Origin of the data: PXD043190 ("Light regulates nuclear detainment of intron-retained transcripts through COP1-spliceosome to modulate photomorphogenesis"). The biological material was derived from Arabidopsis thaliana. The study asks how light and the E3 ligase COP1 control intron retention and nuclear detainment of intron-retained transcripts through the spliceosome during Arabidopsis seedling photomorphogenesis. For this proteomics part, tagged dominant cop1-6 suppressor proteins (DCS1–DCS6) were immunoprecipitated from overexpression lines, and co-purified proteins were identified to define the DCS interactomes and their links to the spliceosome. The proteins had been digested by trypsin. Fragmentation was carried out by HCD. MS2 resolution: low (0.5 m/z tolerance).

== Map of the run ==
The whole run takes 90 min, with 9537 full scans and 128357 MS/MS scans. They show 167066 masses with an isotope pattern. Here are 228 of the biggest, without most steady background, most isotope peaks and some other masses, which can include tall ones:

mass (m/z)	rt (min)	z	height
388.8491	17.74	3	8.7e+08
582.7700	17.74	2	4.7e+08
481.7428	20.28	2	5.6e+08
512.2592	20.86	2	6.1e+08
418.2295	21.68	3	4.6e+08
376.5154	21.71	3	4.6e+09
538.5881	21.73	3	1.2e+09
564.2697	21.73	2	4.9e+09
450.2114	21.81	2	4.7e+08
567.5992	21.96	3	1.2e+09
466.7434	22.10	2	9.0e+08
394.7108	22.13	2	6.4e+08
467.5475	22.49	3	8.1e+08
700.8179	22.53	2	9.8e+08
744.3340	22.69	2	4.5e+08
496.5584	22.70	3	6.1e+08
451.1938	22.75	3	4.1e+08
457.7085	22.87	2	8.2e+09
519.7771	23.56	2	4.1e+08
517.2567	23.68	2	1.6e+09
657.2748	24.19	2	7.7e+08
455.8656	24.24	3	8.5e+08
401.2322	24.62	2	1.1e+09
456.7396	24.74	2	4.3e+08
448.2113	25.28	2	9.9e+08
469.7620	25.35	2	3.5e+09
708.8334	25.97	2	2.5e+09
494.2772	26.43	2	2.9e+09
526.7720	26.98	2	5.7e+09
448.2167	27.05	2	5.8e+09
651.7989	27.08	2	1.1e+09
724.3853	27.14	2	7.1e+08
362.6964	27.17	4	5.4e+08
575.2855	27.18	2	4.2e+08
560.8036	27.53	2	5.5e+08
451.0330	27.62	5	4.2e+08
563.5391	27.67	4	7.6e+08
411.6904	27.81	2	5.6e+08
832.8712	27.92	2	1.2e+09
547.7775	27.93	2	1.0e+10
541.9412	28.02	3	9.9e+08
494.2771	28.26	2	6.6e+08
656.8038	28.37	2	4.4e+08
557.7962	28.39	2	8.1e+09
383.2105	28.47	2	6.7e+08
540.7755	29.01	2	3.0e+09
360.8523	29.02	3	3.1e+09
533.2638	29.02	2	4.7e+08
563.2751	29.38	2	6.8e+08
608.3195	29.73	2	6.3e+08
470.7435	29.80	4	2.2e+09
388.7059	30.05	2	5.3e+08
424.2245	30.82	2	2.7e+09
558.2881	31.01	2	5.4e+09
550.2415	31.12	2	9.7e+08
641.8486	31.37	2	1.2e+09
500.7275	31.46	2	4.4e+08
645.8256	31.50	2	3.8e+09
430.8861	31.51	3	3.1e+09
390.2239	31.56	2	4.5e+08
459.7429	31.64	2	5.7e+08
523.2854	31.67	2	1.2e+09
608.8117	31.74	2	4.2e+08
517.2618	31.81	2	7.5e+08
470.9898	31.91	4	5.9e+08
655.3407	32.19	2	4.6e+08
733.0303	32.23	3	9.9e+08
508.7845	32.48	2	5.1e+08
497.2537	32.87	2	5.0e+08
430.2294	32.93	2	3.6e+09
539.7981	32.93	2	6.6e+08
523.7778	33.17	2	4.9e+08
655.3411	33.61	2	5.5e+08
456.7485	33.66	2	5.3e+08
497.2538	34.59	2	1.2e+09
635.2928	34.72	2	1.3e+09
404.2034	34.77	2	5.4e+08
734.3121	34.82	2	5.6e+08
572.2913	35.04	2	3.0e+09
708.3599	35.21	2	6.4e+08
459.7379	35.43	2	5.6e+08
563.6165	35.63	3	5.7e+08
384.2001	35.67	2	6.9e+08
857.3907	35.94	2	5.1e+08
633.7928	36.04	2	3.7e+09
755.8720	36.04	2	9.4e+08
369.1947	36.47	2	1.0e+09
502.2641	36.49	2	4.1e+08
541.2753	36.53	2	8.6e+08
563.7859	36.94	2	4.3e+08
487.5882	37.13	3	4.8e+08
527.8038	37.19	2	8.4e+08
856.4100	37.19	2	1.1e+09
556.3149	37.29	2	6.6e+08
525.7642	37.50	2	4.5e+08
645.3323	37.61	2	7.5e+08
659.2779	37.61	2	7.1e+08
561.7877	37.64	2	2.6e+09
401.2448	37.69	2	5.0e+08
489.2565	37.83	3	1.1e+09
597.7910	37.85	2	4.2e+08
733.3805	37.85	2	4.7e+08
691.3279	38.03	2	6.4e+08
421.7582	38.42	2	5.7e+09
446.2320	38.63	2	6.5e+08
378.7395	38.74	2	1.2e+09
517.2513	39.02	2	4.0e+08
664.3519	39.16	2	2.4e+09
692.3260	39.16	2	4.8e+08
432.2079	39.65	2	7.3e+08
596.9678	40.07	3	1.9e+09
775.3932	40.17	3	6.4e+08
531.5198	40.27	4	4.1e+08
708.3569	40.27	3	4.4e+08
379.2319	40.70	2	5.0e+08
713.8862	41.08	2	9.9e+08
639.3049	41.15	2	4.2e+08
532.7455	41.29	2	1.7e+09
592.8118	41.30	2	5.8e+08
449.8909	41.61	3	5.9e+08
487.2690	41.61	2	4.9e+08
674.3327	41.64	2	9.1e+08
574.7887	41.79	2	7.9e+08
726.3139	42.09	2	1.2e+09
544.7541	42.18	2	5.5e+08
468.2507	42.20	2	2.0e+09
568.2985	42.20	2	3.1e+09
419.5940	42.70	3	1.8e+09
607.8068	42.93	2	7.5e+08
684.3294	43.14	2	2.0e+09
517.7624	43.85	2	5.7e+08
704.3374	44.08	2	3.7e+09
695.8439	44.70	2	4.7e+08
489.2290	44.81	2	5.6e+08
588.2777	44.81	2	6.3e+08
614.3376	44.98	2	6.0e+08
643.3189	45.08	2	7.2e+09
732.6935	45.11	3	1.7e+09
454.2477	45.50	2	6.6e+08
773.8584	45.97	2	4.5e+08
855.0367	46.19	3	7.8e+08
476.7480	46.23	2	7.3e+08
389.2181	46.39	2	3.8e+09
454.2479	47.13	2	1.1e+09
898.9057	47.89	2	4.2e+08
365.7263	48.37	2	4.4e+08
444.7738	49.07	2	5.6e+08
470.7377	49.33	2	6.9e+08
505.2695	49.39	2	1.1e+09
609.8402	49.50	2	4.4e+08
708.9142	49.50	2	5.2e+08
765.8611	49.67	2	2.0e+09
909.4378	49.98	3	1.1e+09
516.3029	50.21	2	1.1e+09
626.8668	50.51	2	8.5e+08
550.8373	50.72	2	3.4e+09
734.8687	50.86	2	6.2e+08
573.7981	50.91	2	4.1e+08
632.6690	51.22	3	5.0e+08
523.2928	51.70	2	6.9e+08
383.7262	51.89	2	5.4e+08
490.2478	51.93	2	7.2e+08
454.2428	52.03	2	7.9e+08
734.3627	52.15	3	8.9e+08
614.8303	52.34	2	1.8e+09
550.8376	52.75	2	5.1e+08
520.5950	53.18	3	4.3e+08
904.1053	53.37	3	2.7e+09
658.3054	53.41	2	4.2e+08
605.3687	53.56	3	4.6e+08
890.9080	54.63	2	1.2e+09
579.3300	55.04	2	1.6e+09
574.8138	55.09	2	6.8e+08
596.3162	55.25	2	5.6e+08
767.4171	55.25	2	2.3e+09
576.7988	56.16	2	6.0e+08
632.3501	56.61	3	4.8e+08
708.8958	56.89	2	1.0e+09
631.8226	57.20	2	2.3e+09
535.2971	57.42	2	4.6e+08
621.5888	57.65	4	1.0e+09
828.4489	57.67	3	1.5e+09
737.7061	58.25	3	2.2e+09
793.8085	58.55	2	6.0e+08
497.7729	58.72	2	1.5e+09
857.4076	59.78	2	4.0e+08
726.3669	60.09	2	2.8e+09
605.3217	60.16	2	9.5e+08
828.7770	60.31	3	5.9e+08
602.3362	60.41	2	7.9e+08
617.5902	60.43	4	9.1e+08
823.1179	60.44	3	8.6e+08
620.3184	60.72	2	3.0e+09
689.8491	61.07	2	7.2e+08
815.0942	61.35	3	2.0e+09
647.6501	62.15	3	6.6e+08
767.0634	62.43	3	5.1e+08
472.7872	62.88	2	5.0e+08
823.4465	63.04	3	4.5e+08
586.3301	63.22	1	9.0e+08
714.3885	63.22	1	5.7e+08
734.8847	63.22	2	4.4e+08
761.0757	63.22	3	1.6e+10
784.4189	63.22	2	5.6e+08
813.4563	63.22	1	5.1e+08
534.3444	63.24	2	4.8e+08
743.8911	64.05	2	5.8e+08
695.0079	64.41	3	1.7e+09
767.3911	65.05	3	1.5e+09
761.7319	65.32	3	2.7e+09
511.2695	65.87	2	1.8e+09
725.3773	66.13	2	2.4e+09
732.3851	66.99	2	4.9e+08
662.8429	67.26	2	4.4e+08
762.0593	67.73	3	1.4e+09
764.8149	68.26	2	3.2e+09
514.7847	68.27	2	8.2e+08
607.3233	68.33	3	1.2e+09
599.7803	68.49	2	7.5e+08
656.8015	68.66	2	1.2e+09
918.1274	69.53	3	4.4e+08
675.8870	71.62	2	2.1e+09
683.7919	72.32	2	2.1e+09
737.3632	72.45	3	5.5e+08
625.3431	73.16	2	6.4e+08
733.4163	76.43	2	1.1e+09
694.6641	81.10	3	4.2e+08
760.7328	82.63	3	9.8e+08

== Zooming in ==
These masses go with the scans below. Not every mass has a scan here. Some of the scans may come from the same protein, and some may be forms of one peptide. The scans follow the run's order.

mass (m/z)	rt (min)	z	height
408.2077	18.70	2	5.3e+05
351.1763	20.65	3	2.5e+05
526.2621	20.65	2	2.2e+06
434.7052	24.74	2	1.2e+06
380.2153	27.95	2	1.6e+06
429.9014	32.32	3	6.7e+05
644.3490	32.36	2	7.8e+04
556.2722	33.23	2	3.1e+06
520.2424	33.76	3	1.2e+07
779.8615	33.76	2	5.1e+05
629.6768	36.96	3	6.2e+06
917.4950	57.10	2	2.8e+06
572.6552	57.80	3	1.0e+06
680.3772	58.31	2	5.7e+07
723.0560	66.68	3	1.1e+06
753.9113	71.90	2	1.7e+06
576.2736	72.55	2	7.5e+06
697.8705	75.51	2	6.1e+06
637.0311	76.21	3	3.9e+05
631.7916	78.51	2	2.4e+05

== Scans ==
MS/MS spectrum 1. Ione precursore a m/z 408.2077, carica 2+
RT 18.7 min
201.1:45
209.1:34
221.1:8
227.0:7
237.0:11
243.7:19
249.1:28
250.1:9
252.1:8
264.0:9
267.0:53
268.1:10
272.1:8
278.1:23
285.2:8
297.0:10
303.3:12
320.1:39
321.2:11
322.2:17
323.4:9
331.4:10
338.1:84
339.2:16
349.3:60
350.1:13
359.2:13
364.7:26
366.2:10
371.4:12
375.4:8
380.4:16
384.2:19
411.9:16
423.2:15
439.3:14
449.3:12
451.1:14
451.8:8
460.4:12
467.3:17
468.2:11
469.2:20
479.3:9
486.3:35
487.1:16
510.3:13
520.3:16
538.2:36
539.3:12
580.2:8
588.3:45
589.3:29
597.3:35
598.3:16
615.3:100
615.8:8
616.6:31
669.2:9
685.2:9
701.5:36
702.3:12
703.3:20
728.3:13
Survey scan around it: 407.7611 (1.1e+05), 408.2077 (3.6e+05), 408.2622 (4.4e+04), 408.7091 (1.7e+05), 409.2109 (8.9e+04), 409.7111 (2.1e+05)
Top candidate: SLEHAMK [very strong, 99%]
Assignments: 278.1 (y(2)), 349.3 (y(3)), 486.3 (y(4)), 243.7 (y(4)^2), 615.3 (y(5)), 728.3 (y(6)), 364.7 (y(6)^2), 201.1 (b(2)), 467.3 (b(4)), 538.2 (b(5)), 469.2 (y(4)-NH3), 520.3 (b(5)-H2O), 350.1 (y(3) iso1), 539.3 (b(5) iso1)

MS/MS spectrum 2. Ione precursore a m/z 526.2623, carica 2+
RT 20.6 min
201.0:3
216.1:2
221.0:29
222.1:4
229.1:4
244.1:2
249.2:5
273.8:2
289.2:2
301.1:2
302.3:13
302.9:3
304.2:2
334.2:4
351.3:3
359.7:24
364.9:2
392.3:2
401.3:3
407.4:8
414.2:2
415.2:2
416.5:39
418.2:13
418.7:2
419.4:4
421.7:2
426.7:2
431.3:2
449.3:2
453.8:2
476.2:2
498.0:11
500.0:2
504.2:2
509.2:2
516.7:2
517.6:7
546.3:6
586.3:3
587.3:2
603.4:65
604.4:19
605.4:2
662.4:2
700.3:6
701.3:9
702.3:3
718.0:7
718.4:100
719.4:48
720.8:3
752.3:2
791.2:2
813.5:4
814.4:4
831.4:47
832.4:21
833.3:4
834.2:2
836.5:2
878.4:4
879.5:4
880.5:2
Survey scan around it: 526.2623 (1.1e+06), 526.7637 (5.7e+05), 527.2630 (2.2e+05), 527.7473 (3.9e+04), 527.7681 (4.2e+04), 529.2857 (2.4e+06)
Top candidate: GYIDGKNER [very strong, 99%]
Assignments: 304.2 (y(2)), 418.2 (y(3)), 546.3 (y(4)), 603.4 (y(5)), 302.3 (y(5)^2), 718.4 (y(6)), 359.7 (y(6)^2), 831.4 (y(7)), 416.5 (y(7)^2), 498.0 (y(8)^2), 221.0 (b(2)), 334.2 (b(3)), 449.3 (b(4)), 586.3 (y(5)-NH3), 700.3 (y(6)-H2O), 701.3 (y(6)-NH3), 813.5 (y(7)-H2O), 814.4 (y(7)-NH3), 604.4 (y(5) iso1), 702.3 (y(6)-NH3 iso1), 719.4 (y(6) iso1), 832.4 (y(7) iso1)

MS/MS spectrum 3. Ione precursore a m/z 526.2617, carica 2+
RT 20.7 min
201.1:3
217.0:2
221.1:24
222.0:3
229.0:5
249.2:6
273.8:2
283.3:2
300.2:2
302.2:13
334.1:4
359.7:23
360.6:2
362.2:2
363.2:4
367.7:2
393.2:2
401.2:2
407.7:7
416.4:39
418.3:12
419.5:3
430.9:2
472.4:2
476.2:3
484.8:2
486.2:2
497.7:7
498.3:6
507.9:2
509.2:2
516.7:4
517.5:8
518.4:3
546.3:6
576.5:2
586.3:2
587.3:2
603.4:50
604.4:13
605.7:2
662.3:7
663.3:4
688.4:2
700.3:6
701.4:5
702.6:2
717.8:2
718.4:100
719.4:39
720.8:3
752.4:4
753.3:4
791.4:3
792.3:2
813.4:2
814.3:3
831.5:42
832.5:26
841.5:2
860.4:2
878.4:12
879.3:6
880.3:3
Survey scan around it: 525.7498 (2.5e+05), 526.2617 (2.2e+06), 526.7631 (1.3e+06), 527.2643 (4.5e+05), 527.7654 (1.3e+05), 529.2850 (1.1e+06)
Same precursor as scan 2 and at about the same time. Shared peaks include scan 2's y(3), y(4), y(5), y(5)^2, y(6), y(6)^2, y(7) and y(7)^2.
Top candidate: GYIDGKNER [very strong, 99%]
Assignments: 418.3 (y(3)), 546.3 (y(4)), 603.4 (y(5)), 302.2 (y(5)^2), 718.4 (y(6)), 359.7 (y(6)^2), 831.5 (y(7)), 416.4 (y(7)^2), 221.1 (b(2)), 334.1 (b(3)), 401.2 (y(3)-NH3), 586.3 (y(5)-NH3), 700.3 (y(6)-H2O), 813.4 (y(7)-H2O), 517.5 (precursor-H2O^2), 604.4 (y(5) iso1), 719.4 (y(6) iso1), 832.5 (y(7) iso1)

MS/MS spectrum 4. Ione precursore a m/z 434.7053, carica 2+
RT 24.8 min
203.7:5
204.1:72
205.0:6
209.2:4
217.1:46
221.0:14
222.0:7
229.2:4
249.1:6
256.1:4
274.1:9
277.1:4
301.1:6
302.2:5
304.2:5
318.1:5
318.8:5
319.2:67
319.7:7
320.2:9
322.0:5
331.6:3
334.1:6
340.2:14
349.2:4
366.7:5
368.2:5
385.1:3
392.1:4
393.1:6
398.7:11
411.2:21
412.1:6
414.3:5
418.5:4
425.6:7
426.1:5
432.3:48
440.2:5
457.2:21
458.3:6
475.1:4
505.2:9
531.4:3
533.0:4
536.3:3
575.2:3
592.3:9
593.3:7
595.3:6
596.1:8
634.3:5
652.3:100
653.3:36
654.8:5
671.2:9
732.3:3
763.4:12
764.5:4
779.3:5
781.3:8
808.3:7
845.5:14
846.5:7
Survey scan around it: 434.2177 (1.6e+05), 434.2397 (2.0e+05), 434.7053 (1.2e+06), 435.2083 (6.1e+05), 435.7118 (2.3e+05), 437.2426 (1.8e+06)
Top candidate: SEGYIDGK [very strong, 99%]
Assignments: 204.1 (y(2)), 319.2 (y(3)), 432.3 (y(4)), 595.3 (y(5)), 652.3 (y(6)), 781.3 (y(7)), 217.1 (b(2)), 274.1 (b(3)), 301.1 (y(3)-H2O), 414.3 (y(4)-H2O), 634.3 (y(6)-H2O), 763.4 (y(7)-H2O), 256.1 (b(3)-H2O), 653.3 (y(6) iso1), 764.5 (y(7)-H2O iso1)

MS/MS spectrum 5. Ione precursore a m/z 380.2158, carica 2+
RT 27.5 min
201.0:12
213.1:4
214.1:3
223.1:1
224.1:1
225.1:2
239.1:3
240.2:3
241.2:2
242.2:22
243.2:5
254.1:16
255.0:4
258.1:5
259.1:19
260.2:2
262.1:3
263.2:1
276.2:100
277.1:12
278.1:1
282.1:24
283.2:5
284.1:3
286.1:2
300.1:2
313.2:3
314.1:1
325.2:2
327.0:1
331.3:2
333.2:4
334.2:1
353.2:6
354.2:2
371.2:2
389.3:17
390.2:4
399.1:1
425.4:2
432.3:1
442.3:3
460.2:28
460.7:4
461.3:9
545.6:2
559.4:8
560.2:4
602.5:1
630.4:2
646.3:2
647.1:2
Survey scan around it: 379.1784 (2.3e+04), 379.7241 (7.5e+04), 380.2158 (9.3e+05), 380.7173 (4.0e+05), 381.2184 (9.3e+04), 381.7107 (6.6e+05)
Top candidate: EAVAIKE [very strong, 99%]
Assignments: 276.2 (y(2)), 389.3 (y(3)), 460.2 (y(4)), 559.4 (y(5)), 201.0 (b(2)), 300.1 (b(3)), 258.1 (y(2)-H2O), 259.1 (y(2)-NH3), 442.3 (y(4)-H2O), 282.1 (b(3)-H2O), 353.2 (b(4)-H2O), 354.2 (b(4)-H2O iso1), 390.2 (y(3) iso1), 560.2 (y(5) iso1)

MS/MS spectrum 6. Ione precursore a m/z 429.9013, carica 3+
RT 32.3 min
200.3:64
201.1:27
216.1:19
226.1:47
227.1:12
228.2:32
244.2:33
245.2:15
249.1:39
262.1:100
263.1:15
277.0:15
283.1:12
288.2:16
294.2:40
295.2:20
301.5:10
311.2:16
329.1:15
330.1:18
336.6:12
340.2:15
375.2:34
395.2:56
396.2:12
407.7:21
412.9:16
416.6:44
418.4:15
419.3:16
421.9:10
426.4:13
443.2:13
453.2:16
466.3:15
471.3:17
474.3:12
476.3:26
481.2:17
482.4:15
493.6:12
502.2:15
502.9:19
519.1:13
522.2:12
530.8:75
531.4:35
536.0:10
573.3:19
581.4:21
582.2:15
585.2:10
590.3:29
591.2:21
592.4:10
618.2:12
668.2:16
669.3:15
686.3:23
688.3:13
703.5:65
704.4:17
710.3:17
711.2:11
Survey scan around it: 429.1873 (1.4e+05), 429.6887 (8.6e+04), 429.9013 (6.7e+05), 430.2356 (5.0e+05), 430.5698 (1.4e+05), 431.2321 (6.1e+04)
Top candidate: NLGGDKLNTIDK [very strong, 99%]
Assignments: 262.1 (y(2)), 375.2 (y(3)), 476.3 (y(4)), 590.3 (y(5)), 703.5 (y(6)), 416.6 (y(7)^2), 530.8 (y(10)^2), 228.2 (b(2)), 573.3 (y(5)-NH3), 704.4 (y(6) iso1)

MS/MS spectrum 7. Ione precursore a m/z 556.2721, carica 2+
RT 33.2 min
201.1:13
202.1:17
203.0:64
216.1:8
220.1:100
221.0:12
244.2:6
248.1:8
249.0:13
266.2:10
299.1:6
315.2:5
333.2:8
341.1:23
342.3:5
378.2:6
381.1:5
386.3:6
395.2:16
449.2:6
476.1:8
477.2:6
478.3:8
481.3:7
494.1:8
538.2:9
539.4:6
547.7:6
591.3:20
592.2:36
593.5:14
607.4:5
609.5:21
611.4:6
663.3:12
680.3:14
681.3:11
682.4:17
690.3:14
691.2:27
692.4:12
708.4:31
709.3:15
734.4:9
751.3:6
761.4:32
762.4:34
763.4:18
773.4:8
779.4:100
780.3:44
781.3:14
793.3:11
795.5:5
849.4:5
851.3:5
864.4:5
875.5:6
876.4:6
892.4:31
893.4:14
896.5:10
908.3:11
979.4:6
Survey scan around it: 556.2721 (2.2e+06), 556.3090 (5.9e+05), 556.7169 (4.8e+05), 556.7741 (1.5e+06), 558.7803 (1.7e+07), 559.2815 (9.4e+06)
Top candidate: QHEVDVAISN [very strong, 99%]
Assignments: 220.1 (y(2)), 333.2 (y(3)), 266.2 (b(2)), 395.2 (b(3)), 494.1 (b(4)), 708.4 (b(6)), 779.4 (b(7)), 892.4 (b(8)), 979.4 (b(9)), 202.1 (y(2)-H2O), 315.2 (y(3)-H2O), 248.1 (b(2)-H2O), 378.2 (b(3)-NH3), 591.3 (b(5)-H2O), 592.2 (b(5)-NH3), 690.3 (b(6)-H2O), 691.2 (b(6)-NH3), 761.4 (b(7)-H2O), 762.4 (b(7)-NH3), 875.5 (b(8)-NH3), 680.3 (a(6)), 692.4 (b(6)-NH3 iso1), 709.3 (b(6) iso1), 763.4 (b(7)-NH3 iso1), 780.3 (b(7) iso1), 893.4 (b(8) iso1)

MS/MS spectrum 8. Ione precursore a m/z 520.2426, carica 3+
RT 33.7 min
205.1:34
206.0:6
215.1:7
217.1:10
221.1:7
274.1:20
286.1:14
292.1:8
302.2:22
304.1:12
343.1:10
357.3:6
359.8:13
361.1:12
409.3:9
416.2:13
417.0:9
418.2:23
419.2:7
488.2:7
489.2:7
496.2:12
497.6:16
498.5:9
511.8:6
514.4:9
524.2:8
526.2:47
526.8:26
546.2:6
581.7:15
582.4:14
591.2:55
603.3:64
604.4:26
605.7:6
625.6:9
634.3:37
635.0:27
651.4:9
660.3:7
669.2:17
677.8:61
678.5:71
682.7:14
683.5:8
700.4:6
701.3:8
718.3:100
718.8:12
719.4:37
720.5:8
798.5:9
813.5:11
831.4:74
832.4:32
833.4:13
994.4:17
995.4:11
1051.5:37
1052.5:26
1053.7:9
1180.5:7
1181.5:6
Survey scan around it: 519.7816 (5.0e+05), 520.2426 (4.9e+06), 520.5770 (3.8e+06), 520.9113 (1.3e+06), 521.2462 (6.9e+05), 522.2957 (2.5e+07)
Against scan 2, the neutral mass is about 507.20 Da heavier. The peaks in common include that scan's y(4), y(5), y(5)^2, y(6), y(6)^2, y(7), y(7)^2 and y(8)^2.
Top candidate: GFSSEGYIDGKNER [very strong, 99%]
Assignments: 304.1 (y(2)), 418.2 (y(3)), 546.2 (y(4)), 603.3 (y(5)), 302.2 (y(5)^2), 718.3 (y(6)), 359.8 (y(6)^2), 831.4 (y(7)), 416.2 (y(7)^2), 994.4 (y(8)), 497.6 (y(8)^2), 1051.5 (y(9)), 526.2 (y(9)^2), 1180.5 (y(10)), 591.2 (y(10)^2), 634.3 (y(11)^2), 677.8 (y(12)^2), 205.1 (b(2)), 292.1 (b(3)), 286.1 (y(2)-H2O), 700.4 (y(6)-H2O), 701.3 (y(6)-NH3), 361.1 (b(4)-H2O), 514.4 (precursor-H2O^3), 419.2 (y(3) iso1), 604.4 (y(5) iso1), 832.4 (y(7) iso1), 995.4 (y(8) iso1), 1052.5 (y(9) iso1), 1181.5 (y(10) iso1)

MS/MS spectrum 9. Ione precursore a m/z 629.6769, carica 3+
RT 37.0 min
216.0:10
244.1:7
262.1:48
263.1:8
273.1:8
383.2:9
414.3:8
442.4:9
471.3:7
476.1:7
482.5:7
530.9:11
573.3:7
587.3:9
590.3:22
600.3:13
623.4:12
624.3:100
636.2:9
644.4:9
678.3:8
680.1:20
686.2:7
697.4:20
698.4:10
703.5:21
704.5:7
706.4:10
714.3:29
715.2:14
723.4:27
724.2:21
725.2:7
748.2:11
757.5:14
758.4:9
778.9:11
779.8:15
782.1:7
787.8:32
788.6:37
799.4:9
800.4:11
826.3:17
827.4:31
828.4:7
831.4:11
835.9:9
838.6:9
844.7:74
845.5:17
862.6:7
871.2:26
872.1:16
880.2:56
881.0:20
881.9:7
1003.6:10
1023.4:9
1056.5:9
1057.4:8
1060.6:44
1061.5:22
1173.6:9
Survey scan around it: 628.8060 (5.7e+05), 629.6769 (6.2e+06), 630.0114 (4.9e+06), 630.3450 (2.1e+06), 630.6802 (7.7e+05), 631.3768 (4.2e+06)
Against scan 6, this peptide measures about 599.33 Da heavier. Shared peaks include that scan's y(2), y(4), y(5), y(6) and y(10)^2. Shifted by that mass: scan 6's b(2) to 827.4 (b(8) here).
Top candidate: KALESANLGGDKLNTIDK [very strong, 99%]
Assignments: 262.1 (y(2)), 476.1 (y(4)), 590.3 (y(5)), 703.5 (y(6)), 831.4 (y(7)), 1003.6 (y(9)), 1060.6 (y(10)), 530.9 (y(10)^2), 1173.6 (y(11)), 644.4 (y(12)^2), 680.1 (y(13)^2), 723.4 (y(14)^2), 482.5 (y(14)^3), 787.8 (y(15)^2), 844.7 (y(16)^2), 880.2 (y(17)^2), 442.4 (b(4)), 600.3 (b(6)), 714.3 (b(7)), 827.4 (b(8)), 1056.5 (b(11)), 706.4 (b(14)^2), 244.1 (y(2)-H2O), 573.3 (y(5)-NH3), 778.9 (y(15)-H2O^2), 799.4 (a(8)), 587.3 (y(11)^2 or y(17)^3), 697.4 (b(14)-H2O^2 or b(7)-NH3), 871.2 (b(17)^2 or y(17)-H2O^2), 704.5 (y(6) iso1), 715.2 (b(7) iso1), 828.4 (b(8) iso1), 1061.5 (y(10) iso1)

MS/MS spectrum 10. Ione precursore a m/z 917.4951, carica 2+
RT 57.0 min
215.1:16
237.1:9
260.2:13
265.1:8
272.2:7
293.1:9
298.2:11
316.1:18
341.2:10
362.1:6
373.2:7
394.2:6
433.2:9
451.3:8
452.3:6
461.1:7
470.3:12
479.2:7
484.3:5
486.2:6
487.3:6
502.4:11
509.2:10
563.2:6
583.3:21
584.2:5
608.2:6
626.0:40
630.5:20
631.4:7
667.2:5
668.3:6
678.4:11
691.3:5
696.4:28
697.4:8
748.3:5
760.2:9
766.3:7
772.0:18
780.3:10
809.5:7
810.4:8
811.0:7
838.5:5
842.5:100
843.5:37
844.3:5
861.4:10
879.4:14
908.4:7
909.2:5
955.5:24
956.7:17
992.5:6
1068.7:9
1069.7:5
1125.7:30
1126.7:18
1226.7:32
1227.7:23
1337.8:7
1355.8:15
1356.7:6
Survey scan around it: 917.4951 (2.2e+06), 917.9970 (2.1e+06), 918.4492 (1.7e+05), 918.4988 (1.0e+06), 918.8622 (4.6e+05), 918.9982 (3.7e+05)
Top candidate: VDTYETGLIPDKEILK [very strong, 99%]
Assignments: 260.2 (y(2)), 373.2 (y(3)), 502.4 (y(4)), 630.5 (y(5)), 842.5 (y(7)), 955.5 (y(8)), 1068.7 (y(9)), 1125.7 (y(10)), 563.2 (y(10)^2), 1226.7 (y(11)), 1355.8 (y(12)), 678.4 (y(12)^2), 760.2 (y(13)^2), 810.4 (y(14)^2), 215.1 (b(2)), 316.1 (b(3)), 479.2 (b(4)), 608.2 (b(5)), 766.3 (b(7)), 879.4 (b(8)), 992.5 (b(9)), 484.3 (y(4)-H2O), 1337.8 (y(12)-H2O), 298.2 (b(3)-H2O), 461.1 (b(4)-H2O), 691.3 (b(6)-H2O), 748.3 (b(7)-H2O), 861.4 (b(8)-H2O), 908.4 (precursor-H2O^2), 631.4 (y(5) iso1), 843.5 (y(7) iso1), 956.7 (y(8) iso1), 1069.7 (y(9) iso1), 1126.7 (y(10) iso1), 1227.7 (y(11) iso1), 1356.7 (y(12) iso1)

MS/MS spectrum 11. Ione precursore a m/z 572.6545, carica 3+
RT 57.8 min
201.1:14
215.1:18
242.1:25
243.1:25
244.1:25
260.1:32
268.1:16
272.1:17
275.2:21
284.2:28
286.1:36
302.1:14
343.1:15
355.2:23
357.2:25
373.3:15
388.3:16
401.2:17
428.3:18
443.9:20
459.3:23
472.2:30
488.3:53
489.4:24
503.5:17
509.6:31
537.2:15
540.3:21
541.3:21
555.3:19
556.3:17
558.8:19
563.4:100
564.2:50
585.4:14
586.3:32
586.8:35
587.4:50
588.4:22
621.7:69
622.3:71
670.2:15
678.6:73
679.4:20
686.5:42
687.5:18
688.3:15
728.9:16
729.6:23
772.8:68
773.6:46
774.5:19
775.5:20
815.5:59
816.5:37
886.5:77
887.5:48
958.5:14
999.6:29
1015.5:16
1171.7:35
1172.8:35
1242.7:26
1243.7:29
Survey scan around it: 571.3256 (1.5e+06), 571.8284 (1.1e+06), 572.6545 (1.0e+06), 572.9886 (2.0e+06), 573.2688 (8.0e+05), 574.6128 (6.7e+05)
Top candidate: ATSTLAGDLAEINAIKK [very strong, 99%]
Assignments: 275.2 (y(2)), 388.3 (y(3)), 459.3 (y(4)), 686.5 (y(6)), 815.5 (y(7)), 886.5 (y(8)), 443.9 (y(8)^2), 999.6 (y(9)), 1171.7 (y(11)), 586.8 (y(11)^2), 1242.7 (y(12)), 622.3 (y(12)^2), 678.6 (y(13)^2), 728.9 (y(14)^2), 772.8 (y(15)^2), 260.1 (b(3)), 242.1 (b(3)-H2O), 343.1 (b(4)-H2O), 563.4 (b(12)-H2O^2), 687.5 (y(6) iso1), 816.5 (y(7) iso1), 887.5 (y(8) iso1)

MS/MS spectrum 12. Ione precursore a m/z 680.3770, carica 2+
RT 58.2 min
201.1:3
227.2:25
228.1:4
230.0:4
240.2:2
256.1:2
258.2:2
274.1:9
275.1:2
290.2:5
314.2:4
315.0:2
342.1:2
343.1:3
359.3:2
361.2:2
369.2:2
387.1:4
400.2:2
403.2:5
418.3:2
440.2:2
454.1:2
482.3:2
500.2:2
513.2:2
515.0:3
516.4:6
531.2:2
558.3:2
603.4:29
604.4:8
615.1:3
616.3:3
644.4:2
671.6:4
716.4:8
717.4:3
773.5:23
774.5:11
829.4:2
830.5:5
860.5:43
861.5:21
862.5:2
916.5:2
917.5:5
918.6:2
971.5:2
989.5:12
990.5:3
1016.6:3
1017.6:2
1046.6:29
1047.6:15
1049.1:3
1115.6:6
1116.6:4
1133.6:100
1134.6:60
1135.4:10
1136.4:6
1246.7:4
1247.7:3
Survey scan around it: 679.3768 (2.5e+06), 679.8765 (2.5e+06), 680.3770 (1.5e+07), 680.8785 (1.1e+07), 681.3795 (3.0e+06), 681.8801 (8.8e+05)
Top candidate: LLSGESGISLIDR [very strong, 99%]
Assignments: 290.2 (y(2)), 403.2 (y(3)), 516.4 (y(4)), 603.4 (y(5)), 716.4 (y(6)), 773.5 (y(7)), 860.5 (y(8)), 989.5 (y(9)), 1046.6 (y(10)), 1133.6 (y(11)), 1246.7 (y(12)), 227.2 (b(2)), 314.2 (b(3)), 644.4 (b(7)), 971.5 (y(9)-H2O), 1115.6 (y(11)-H2O), 482.3 (b(5)-H2O), 616.3 (a(7)), 671.6 (precursor-H2O^2), 604.4 (y(5) iso1), 717.4 (y(6) iso1), 774.5 (y(7) iso1), 861.5 (y(8) iso1), 990.5 (y(9) iso1), 1047.6 (y(10) iso1), 1134.6 (y(11) iso1), 1247.7 (y(12) iso1)

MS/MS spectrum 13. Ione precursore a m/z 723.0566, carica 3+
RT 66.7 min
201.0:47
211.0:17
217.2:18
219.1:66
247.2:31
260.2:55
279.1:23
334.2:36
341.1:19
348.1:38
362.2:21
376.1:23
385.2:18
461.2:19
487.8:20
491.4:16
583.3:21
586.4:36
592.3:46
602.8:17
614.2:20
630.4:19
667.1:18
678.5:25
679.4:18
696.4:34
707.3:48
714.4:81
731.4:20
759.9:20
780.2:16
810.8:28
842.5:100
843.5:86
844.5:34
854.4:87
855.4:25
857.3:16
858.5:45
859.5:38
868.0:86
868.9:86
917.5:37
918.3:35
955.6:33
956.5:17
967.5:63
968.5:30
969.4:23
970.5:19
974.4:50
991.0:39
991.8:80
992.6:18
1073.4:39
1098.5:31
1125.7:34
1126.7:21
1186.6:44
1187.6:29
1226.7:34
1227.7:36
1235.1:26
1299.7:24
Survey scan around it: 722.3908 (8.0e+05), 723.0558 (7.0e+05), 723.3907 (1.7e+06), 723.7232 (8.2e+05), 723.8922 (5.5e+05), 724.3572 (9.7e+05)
Relative to scan 10, this peptide measures about 333.17 Da heavier. Recurring here: scan 10's y(5), y(7), y(8), y(10), y(11), y(12)^2, y(13)^2 and y(14)^2.
Top candidate: SVFVDTYETGLIPDKEILK [very strong, 99%]
Assignments: 260.2 (y(2)), 630.4 (y(5)), 842.5 (y(7)), 955.6 (y(8)), 1125.7 (y(10)), 376.1 (y(10)^3), 1226.7 (y(11)), 614.2 (y(11)^2), 678.5 (y(12)^2), 759.9 (y(13)^2), 810.8 (y(14)^2), 868.0 (y(15)^2), 917.5 (y(16)^2), 991.0 (y(17)^2), 334.2 (b(3)), 956.5 (y(8) iso1), 1126.7 (y(10) iso1)

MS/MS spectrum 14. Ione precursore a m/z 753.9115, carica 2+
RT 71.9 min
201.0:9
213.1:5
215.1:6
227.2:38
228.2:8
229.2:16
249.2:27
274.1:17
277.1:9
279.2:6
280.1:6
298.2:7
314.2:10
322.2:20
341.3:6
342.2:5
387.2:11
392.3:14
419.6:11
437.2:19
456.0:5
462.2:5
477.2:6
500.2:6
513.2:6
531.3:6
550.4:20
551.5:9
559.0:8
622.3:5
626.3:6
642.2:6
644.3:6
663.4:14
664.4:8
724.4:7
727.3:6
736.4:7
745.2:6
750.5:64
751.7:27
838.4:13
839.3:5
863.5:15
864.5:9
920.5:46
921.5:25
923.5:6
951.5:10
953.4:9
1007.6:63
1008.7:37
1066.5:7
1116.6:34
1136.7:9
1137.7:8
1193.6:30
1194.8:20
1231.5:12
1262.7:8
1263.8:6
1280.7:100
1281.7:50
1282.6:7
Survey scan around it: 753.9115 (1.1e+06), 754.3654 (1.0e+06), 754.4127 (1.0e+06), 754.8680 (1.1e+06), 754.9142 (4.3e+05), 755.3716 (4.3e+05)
Relative to scan 12, this peptide measures about 147.07 Da heavier. Shared peaks include scan 12's b(2), b(3) and b(7). Moved by the same mass: scan 12's y(2) to 437.2 (y(3) here), y(3) to 550.4 (y(4) here), y(4) to 663.4 (y(5) here), y(5) to 750.5 (y(6) here), y(6) to 863.5 (y(7) here).
Top candidate: LLSGESGISLIDRF [very strong, 99%]
Assignments: 322.2 (y(2)), 437.2 (y(3)), 550.4 (y(4)), 663.4 (y(5)), 750.5 (y(6)), 863.5 (y(7)), 920.5 (y(8)), 1007.6 (y(9)), 1136.7 (y(10)), 1193.6 (y(11)), 1280.7 (y(12)), 227.2 (b(2)), 314.2 (b(3)), 500.2 (b(5)), 644.3 (b(7)), 1262.7 (y(12)-H2O), 626.3 (b(7)-H2O), 551.5 (y(4) iso1), 664.4 (y(5) iso1), 751.7 (y(6) iso1), 864.5 (y(7) iso1), 921.5 (y(8) iso1), 1008.7 (y(9) iso1), 1137.7 (y(10) iso1), 1194.8 (y(11) iso1), 1263.8 (y(12)-H2O iso1), 1281.7 (y(12) iso1)

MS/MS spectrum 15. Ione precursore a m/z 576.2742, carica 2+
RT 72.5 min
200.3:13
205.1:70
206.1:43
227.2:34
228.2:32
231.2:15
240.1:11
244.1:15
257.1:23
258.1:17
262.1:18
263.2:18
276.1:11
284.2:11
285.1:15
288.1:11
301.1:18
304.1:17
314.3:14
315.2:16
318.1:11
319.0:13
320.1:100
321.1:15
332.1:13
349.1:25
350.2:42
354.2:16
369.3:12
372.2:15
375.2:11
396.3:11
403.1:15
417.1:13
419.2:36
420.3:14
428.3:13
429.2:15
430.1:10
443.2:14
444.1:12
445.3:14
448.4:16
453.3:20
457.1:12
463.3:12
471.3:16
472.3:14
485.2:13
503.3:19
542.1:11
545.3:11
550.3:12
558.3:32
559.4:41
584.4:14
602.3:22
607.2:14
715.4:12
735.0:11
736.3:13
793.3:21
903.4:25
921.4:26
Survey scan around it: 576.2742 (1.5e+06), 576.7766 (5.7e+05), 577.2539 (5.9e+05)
Top candidate: DGFVMGEGAGVL [very strong, 99%]
Assignments: 231.2 (y(2)), 288.1 (y(3)), 545.3 (y(6)), 602.3 (y(7)), 320.1 (b(3)), 419.2 (b(4)), 550.3 (b(5)), 607.2 (b(6)), 736.3 (b(7)), 793.3 (b(8)), 921.4 (b(10)), 584.4 (y(7)-H2O), 715.4 (y(8)-H2O), 903.4 (b(10)-H2O), 420.3 (b(4) iso1)

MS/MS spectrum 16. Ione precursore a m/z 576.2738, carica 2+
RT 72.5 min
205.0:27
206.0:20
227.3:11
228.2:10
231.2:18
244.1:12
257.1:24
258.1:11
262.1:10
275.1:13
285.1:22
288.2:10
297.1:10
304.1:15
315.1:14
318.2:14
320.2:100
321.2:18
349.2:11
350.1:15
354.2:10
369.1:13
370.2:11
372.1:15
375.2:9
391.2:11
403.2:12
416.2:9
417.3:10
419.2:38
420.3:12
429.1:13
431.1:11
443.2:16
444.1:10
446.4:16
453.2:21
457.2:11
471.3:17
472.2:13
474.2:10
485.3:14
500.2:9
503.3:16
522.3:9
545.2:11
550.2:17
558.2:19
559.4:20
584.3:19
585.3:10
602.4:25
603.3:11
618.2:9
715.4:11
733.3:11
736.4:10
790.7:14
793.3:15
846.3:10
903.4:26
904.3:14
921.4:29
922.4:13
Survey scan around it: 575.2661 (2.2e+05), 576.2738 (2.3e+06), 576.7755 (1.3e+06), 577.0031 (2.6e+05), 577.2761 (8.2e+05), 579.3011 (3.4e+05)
Same precursor as scan 15 and at about the same time. Shared peaks include scan 15's b(4), b(5), b(7), b(8), b(10), y(2), y(3) and y(7).
Top candidate: DGFVMGEGAGVL [very strong, 99%]
Assignments: 231.2 (y(2)), 288.2 (y(3)), 416.2 (y(5)), 602.4 (y(7)), 733.3 (y(8)), 320.2 (b(3)), 419.2 (b(4)), 550.2 (b(5)), 736.4 (b(7)), 793.3 (b(8)), 921.4 (b(10)), 584.3 (y(7)-H2O), 715.4 (y(8)-H2O), 846.3 (b(9)-H2O), 903.4 (b(10)-H2O), 391.2 (a(4)), 522.3 (a(5)), 420.3 (b(4) iso1), 603.3 (y(7) iso1), 904.3 (b(10)-H2O iso1), 922.4 (b(10) iso1)

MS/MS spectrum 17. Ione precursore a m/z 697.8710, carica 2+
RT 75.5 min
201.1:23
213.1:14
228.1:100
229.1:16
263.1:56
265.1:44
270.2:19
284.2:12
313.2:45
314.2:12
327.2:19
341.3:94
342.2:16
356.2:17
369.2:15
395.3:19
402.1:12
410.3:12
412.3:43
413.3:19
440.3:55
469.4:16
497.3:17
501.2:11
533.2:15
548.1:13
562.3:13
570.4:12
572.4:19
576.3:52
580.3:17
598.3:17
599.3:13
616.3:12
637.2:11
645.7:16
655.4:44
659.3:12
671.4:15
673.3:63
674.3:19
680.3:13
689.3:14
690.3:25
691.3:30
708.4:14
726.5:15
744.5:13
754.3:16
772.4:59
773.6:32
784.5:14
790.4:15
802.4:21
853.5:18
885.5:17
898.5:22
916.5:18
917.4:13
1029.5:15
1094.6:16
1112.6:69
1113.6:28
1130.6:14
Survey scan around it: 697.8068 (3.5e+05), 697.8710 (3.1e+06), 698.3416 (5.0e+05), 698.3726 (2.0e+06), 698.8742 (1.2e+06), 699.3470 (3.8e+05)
Top candidate: AGVLVGTGM[+15.9949]GGLTVF [very strong, 99%]
Assignments: 265.1 (y(2)), 898.5 (y(9)), 228.1 (b(3)), 341.3 (b(4)), 440.3 (b(5)), 497.3 (b(6)), 598.3 (b(7)), 655.4 (b(8)), 802.4 (b(9)), 916.5 (b(11)), 1029.5 (b(12)), 1130.6 (b(13)), 580.3 (b(7)-H2O), 784.5 (b(9)-H2O), 1112.6 (b(13)-H2O), 313.2 (a(4)), 412.3 (a(5)), 469.4 (a(6)), 570.4 (a(7)), 917.4 (b(11) iso1), 1113.6 (b(13)-H2O iso1)

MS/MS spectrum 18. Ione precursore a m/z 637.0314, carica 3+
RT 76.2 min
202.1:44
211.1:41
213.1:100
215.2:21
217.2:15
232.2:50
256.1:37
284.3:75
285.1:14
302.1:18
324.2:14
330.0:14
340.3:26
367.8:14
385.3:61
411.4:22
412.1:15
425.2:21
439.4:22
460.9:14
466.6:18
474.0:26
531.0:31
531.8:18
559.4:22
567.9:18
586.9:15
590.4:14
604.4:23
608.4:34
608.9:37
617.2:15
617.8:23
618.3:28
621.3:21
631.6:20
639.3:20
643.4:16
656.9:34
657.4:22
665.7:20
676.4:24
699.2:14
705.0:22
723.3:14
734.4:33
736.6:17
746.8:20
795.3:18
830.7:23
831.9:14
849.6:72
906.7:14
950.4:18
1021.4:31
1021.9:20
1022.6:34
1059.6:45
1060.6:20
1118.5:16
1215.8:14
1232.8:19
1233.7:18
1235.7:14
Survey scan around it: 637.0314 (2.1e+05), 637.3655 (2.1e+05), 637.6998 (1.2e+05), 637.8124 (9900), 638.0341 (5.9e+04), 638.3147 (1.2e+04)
Top candidate: LVSYGTEVTAIVETGKIK as its M+1 isotope [very weak, 30%] or none of these [moderate, 70%]
Assignments: 1059.6 (y(10)), 213.1 (b(2)), 621.3 (b(6)), 849.6 (b(8)), 950.4 (b(9)), 1021.4 (b(10)), 567.9 (b(11)^2), 617.8 (b(12)^2), 657.4 (y(6)-H2O), 608.4 (b(12)-H2O^2), 723.3 (y(14)^2 or b(14)-H2O^2), 1060.6 (y(10) iso1)

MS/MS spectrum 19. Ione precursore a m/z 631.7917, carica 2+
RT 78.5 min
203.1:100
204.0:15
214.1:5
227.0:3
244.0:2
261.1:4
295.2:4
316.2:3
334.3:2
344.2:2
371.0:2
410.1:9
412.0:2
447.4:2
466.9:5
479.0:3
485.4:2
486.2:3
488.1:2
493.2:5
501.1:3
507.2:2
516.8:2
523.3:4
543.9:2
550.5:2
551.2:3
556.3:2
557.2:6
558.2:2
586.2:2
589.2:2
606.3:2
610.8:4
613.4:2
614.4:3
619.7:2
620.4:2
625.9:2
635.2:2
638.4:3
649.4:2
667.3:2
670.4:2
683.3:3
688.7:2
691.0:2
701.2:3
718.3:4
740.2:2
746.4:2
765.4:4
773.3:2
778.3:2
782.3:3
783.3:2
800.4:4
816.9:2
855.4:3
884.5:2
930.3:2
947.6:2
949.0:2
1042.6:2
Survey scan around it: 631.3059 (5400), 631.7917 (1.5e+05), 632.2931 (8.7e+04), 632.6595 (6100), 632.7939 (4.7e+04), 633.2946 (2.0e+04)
Top candidate: FM[+15.9949]DFGSVFLPS [very strong, 99%]
Assignments: 203.1 (y(2)), 316.2 (y(3)), 295.2 (b(2)), 410.1 (b(3)), 557.2 (b(4)), 701.2 (b(6)), 800.4 (b(7)), 683.3 (b(6)-H2O), 782.3 (b(7)-H2O), 558.2 (b(4) iso1)

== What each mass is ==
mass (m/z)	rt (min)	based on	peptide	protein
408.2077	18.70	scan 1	SLEHAMK	KAS1
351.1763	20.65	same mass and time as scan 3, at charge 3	GYIDGKNER	KAS1
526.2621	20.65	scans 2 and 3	GYIDGKNER	KAS1
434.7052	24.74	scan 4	SEGYIDGK	KAS1
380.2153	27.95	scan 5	EAVAIKE	hypothetical protein (A0A5S9TFP6)
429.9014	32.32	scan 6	NLGGDKLNTIDK	KAS1
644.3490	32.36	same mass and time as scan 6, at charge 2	NLGGDKLNTIDK	KAS1
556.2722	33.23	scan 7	QHEVDVAISN	KAS1
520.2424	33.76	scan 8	GFSSEGYIDGKNER	KAS1
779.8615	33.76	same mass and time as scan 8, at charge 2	GFSSEGYIDGKNER	KAS1
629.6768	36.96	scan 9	KALESANLGGDKLNTIDK	KAS1
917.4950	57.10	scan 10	VDTYETGLIPDKEILK	SAM1
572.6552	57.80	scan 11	ATSTLAGDLAEINAIKK	KAS1
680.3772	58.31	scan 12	LLSGESGISLIDR	KAS1
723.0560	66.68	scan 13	SVFVDTYETGLIPDKEILK	SAM1
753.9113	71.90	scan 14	LLSGESGISLIDRF	KAS1
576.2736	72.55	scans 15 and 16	DGFVMGEGAGVL	KAS1 (or a close relative)
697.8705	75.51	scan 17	AGVLVGTGM[+15.9949]GGLTVF	KAS1
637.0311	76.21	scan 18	LVSYGTEVTAIVETGKIK as its M+1 isotope (only a guess)	hypothetical protein (A0A5S9TFP6), if the peptide is right
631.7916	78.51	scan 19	FM[+15.9949]DFGSVFLPS	TSN1

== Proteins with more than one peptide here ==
- Scans 1, 2, 3, 4, 6, 7, 8, 9, 11, 12, 14, 15, 16 and 17: 12 peptides of 3-oxoacyl-[acyl-carrier-protein] synthase I, chloroplastic (KAS1, P52410). These scans cover residues 85-98, 113-126, 141-158, 161-175, 288-299, 303-309, 365-381 and 446-455 of its 473 residues. 1 of the peptides could also come from a close relative.
- Scans 10 and 13: 2 peptides of S-adenosylmethionine synthase 1 (SAM1, P23686). These scans cover residues 317-335 of its 393 residues.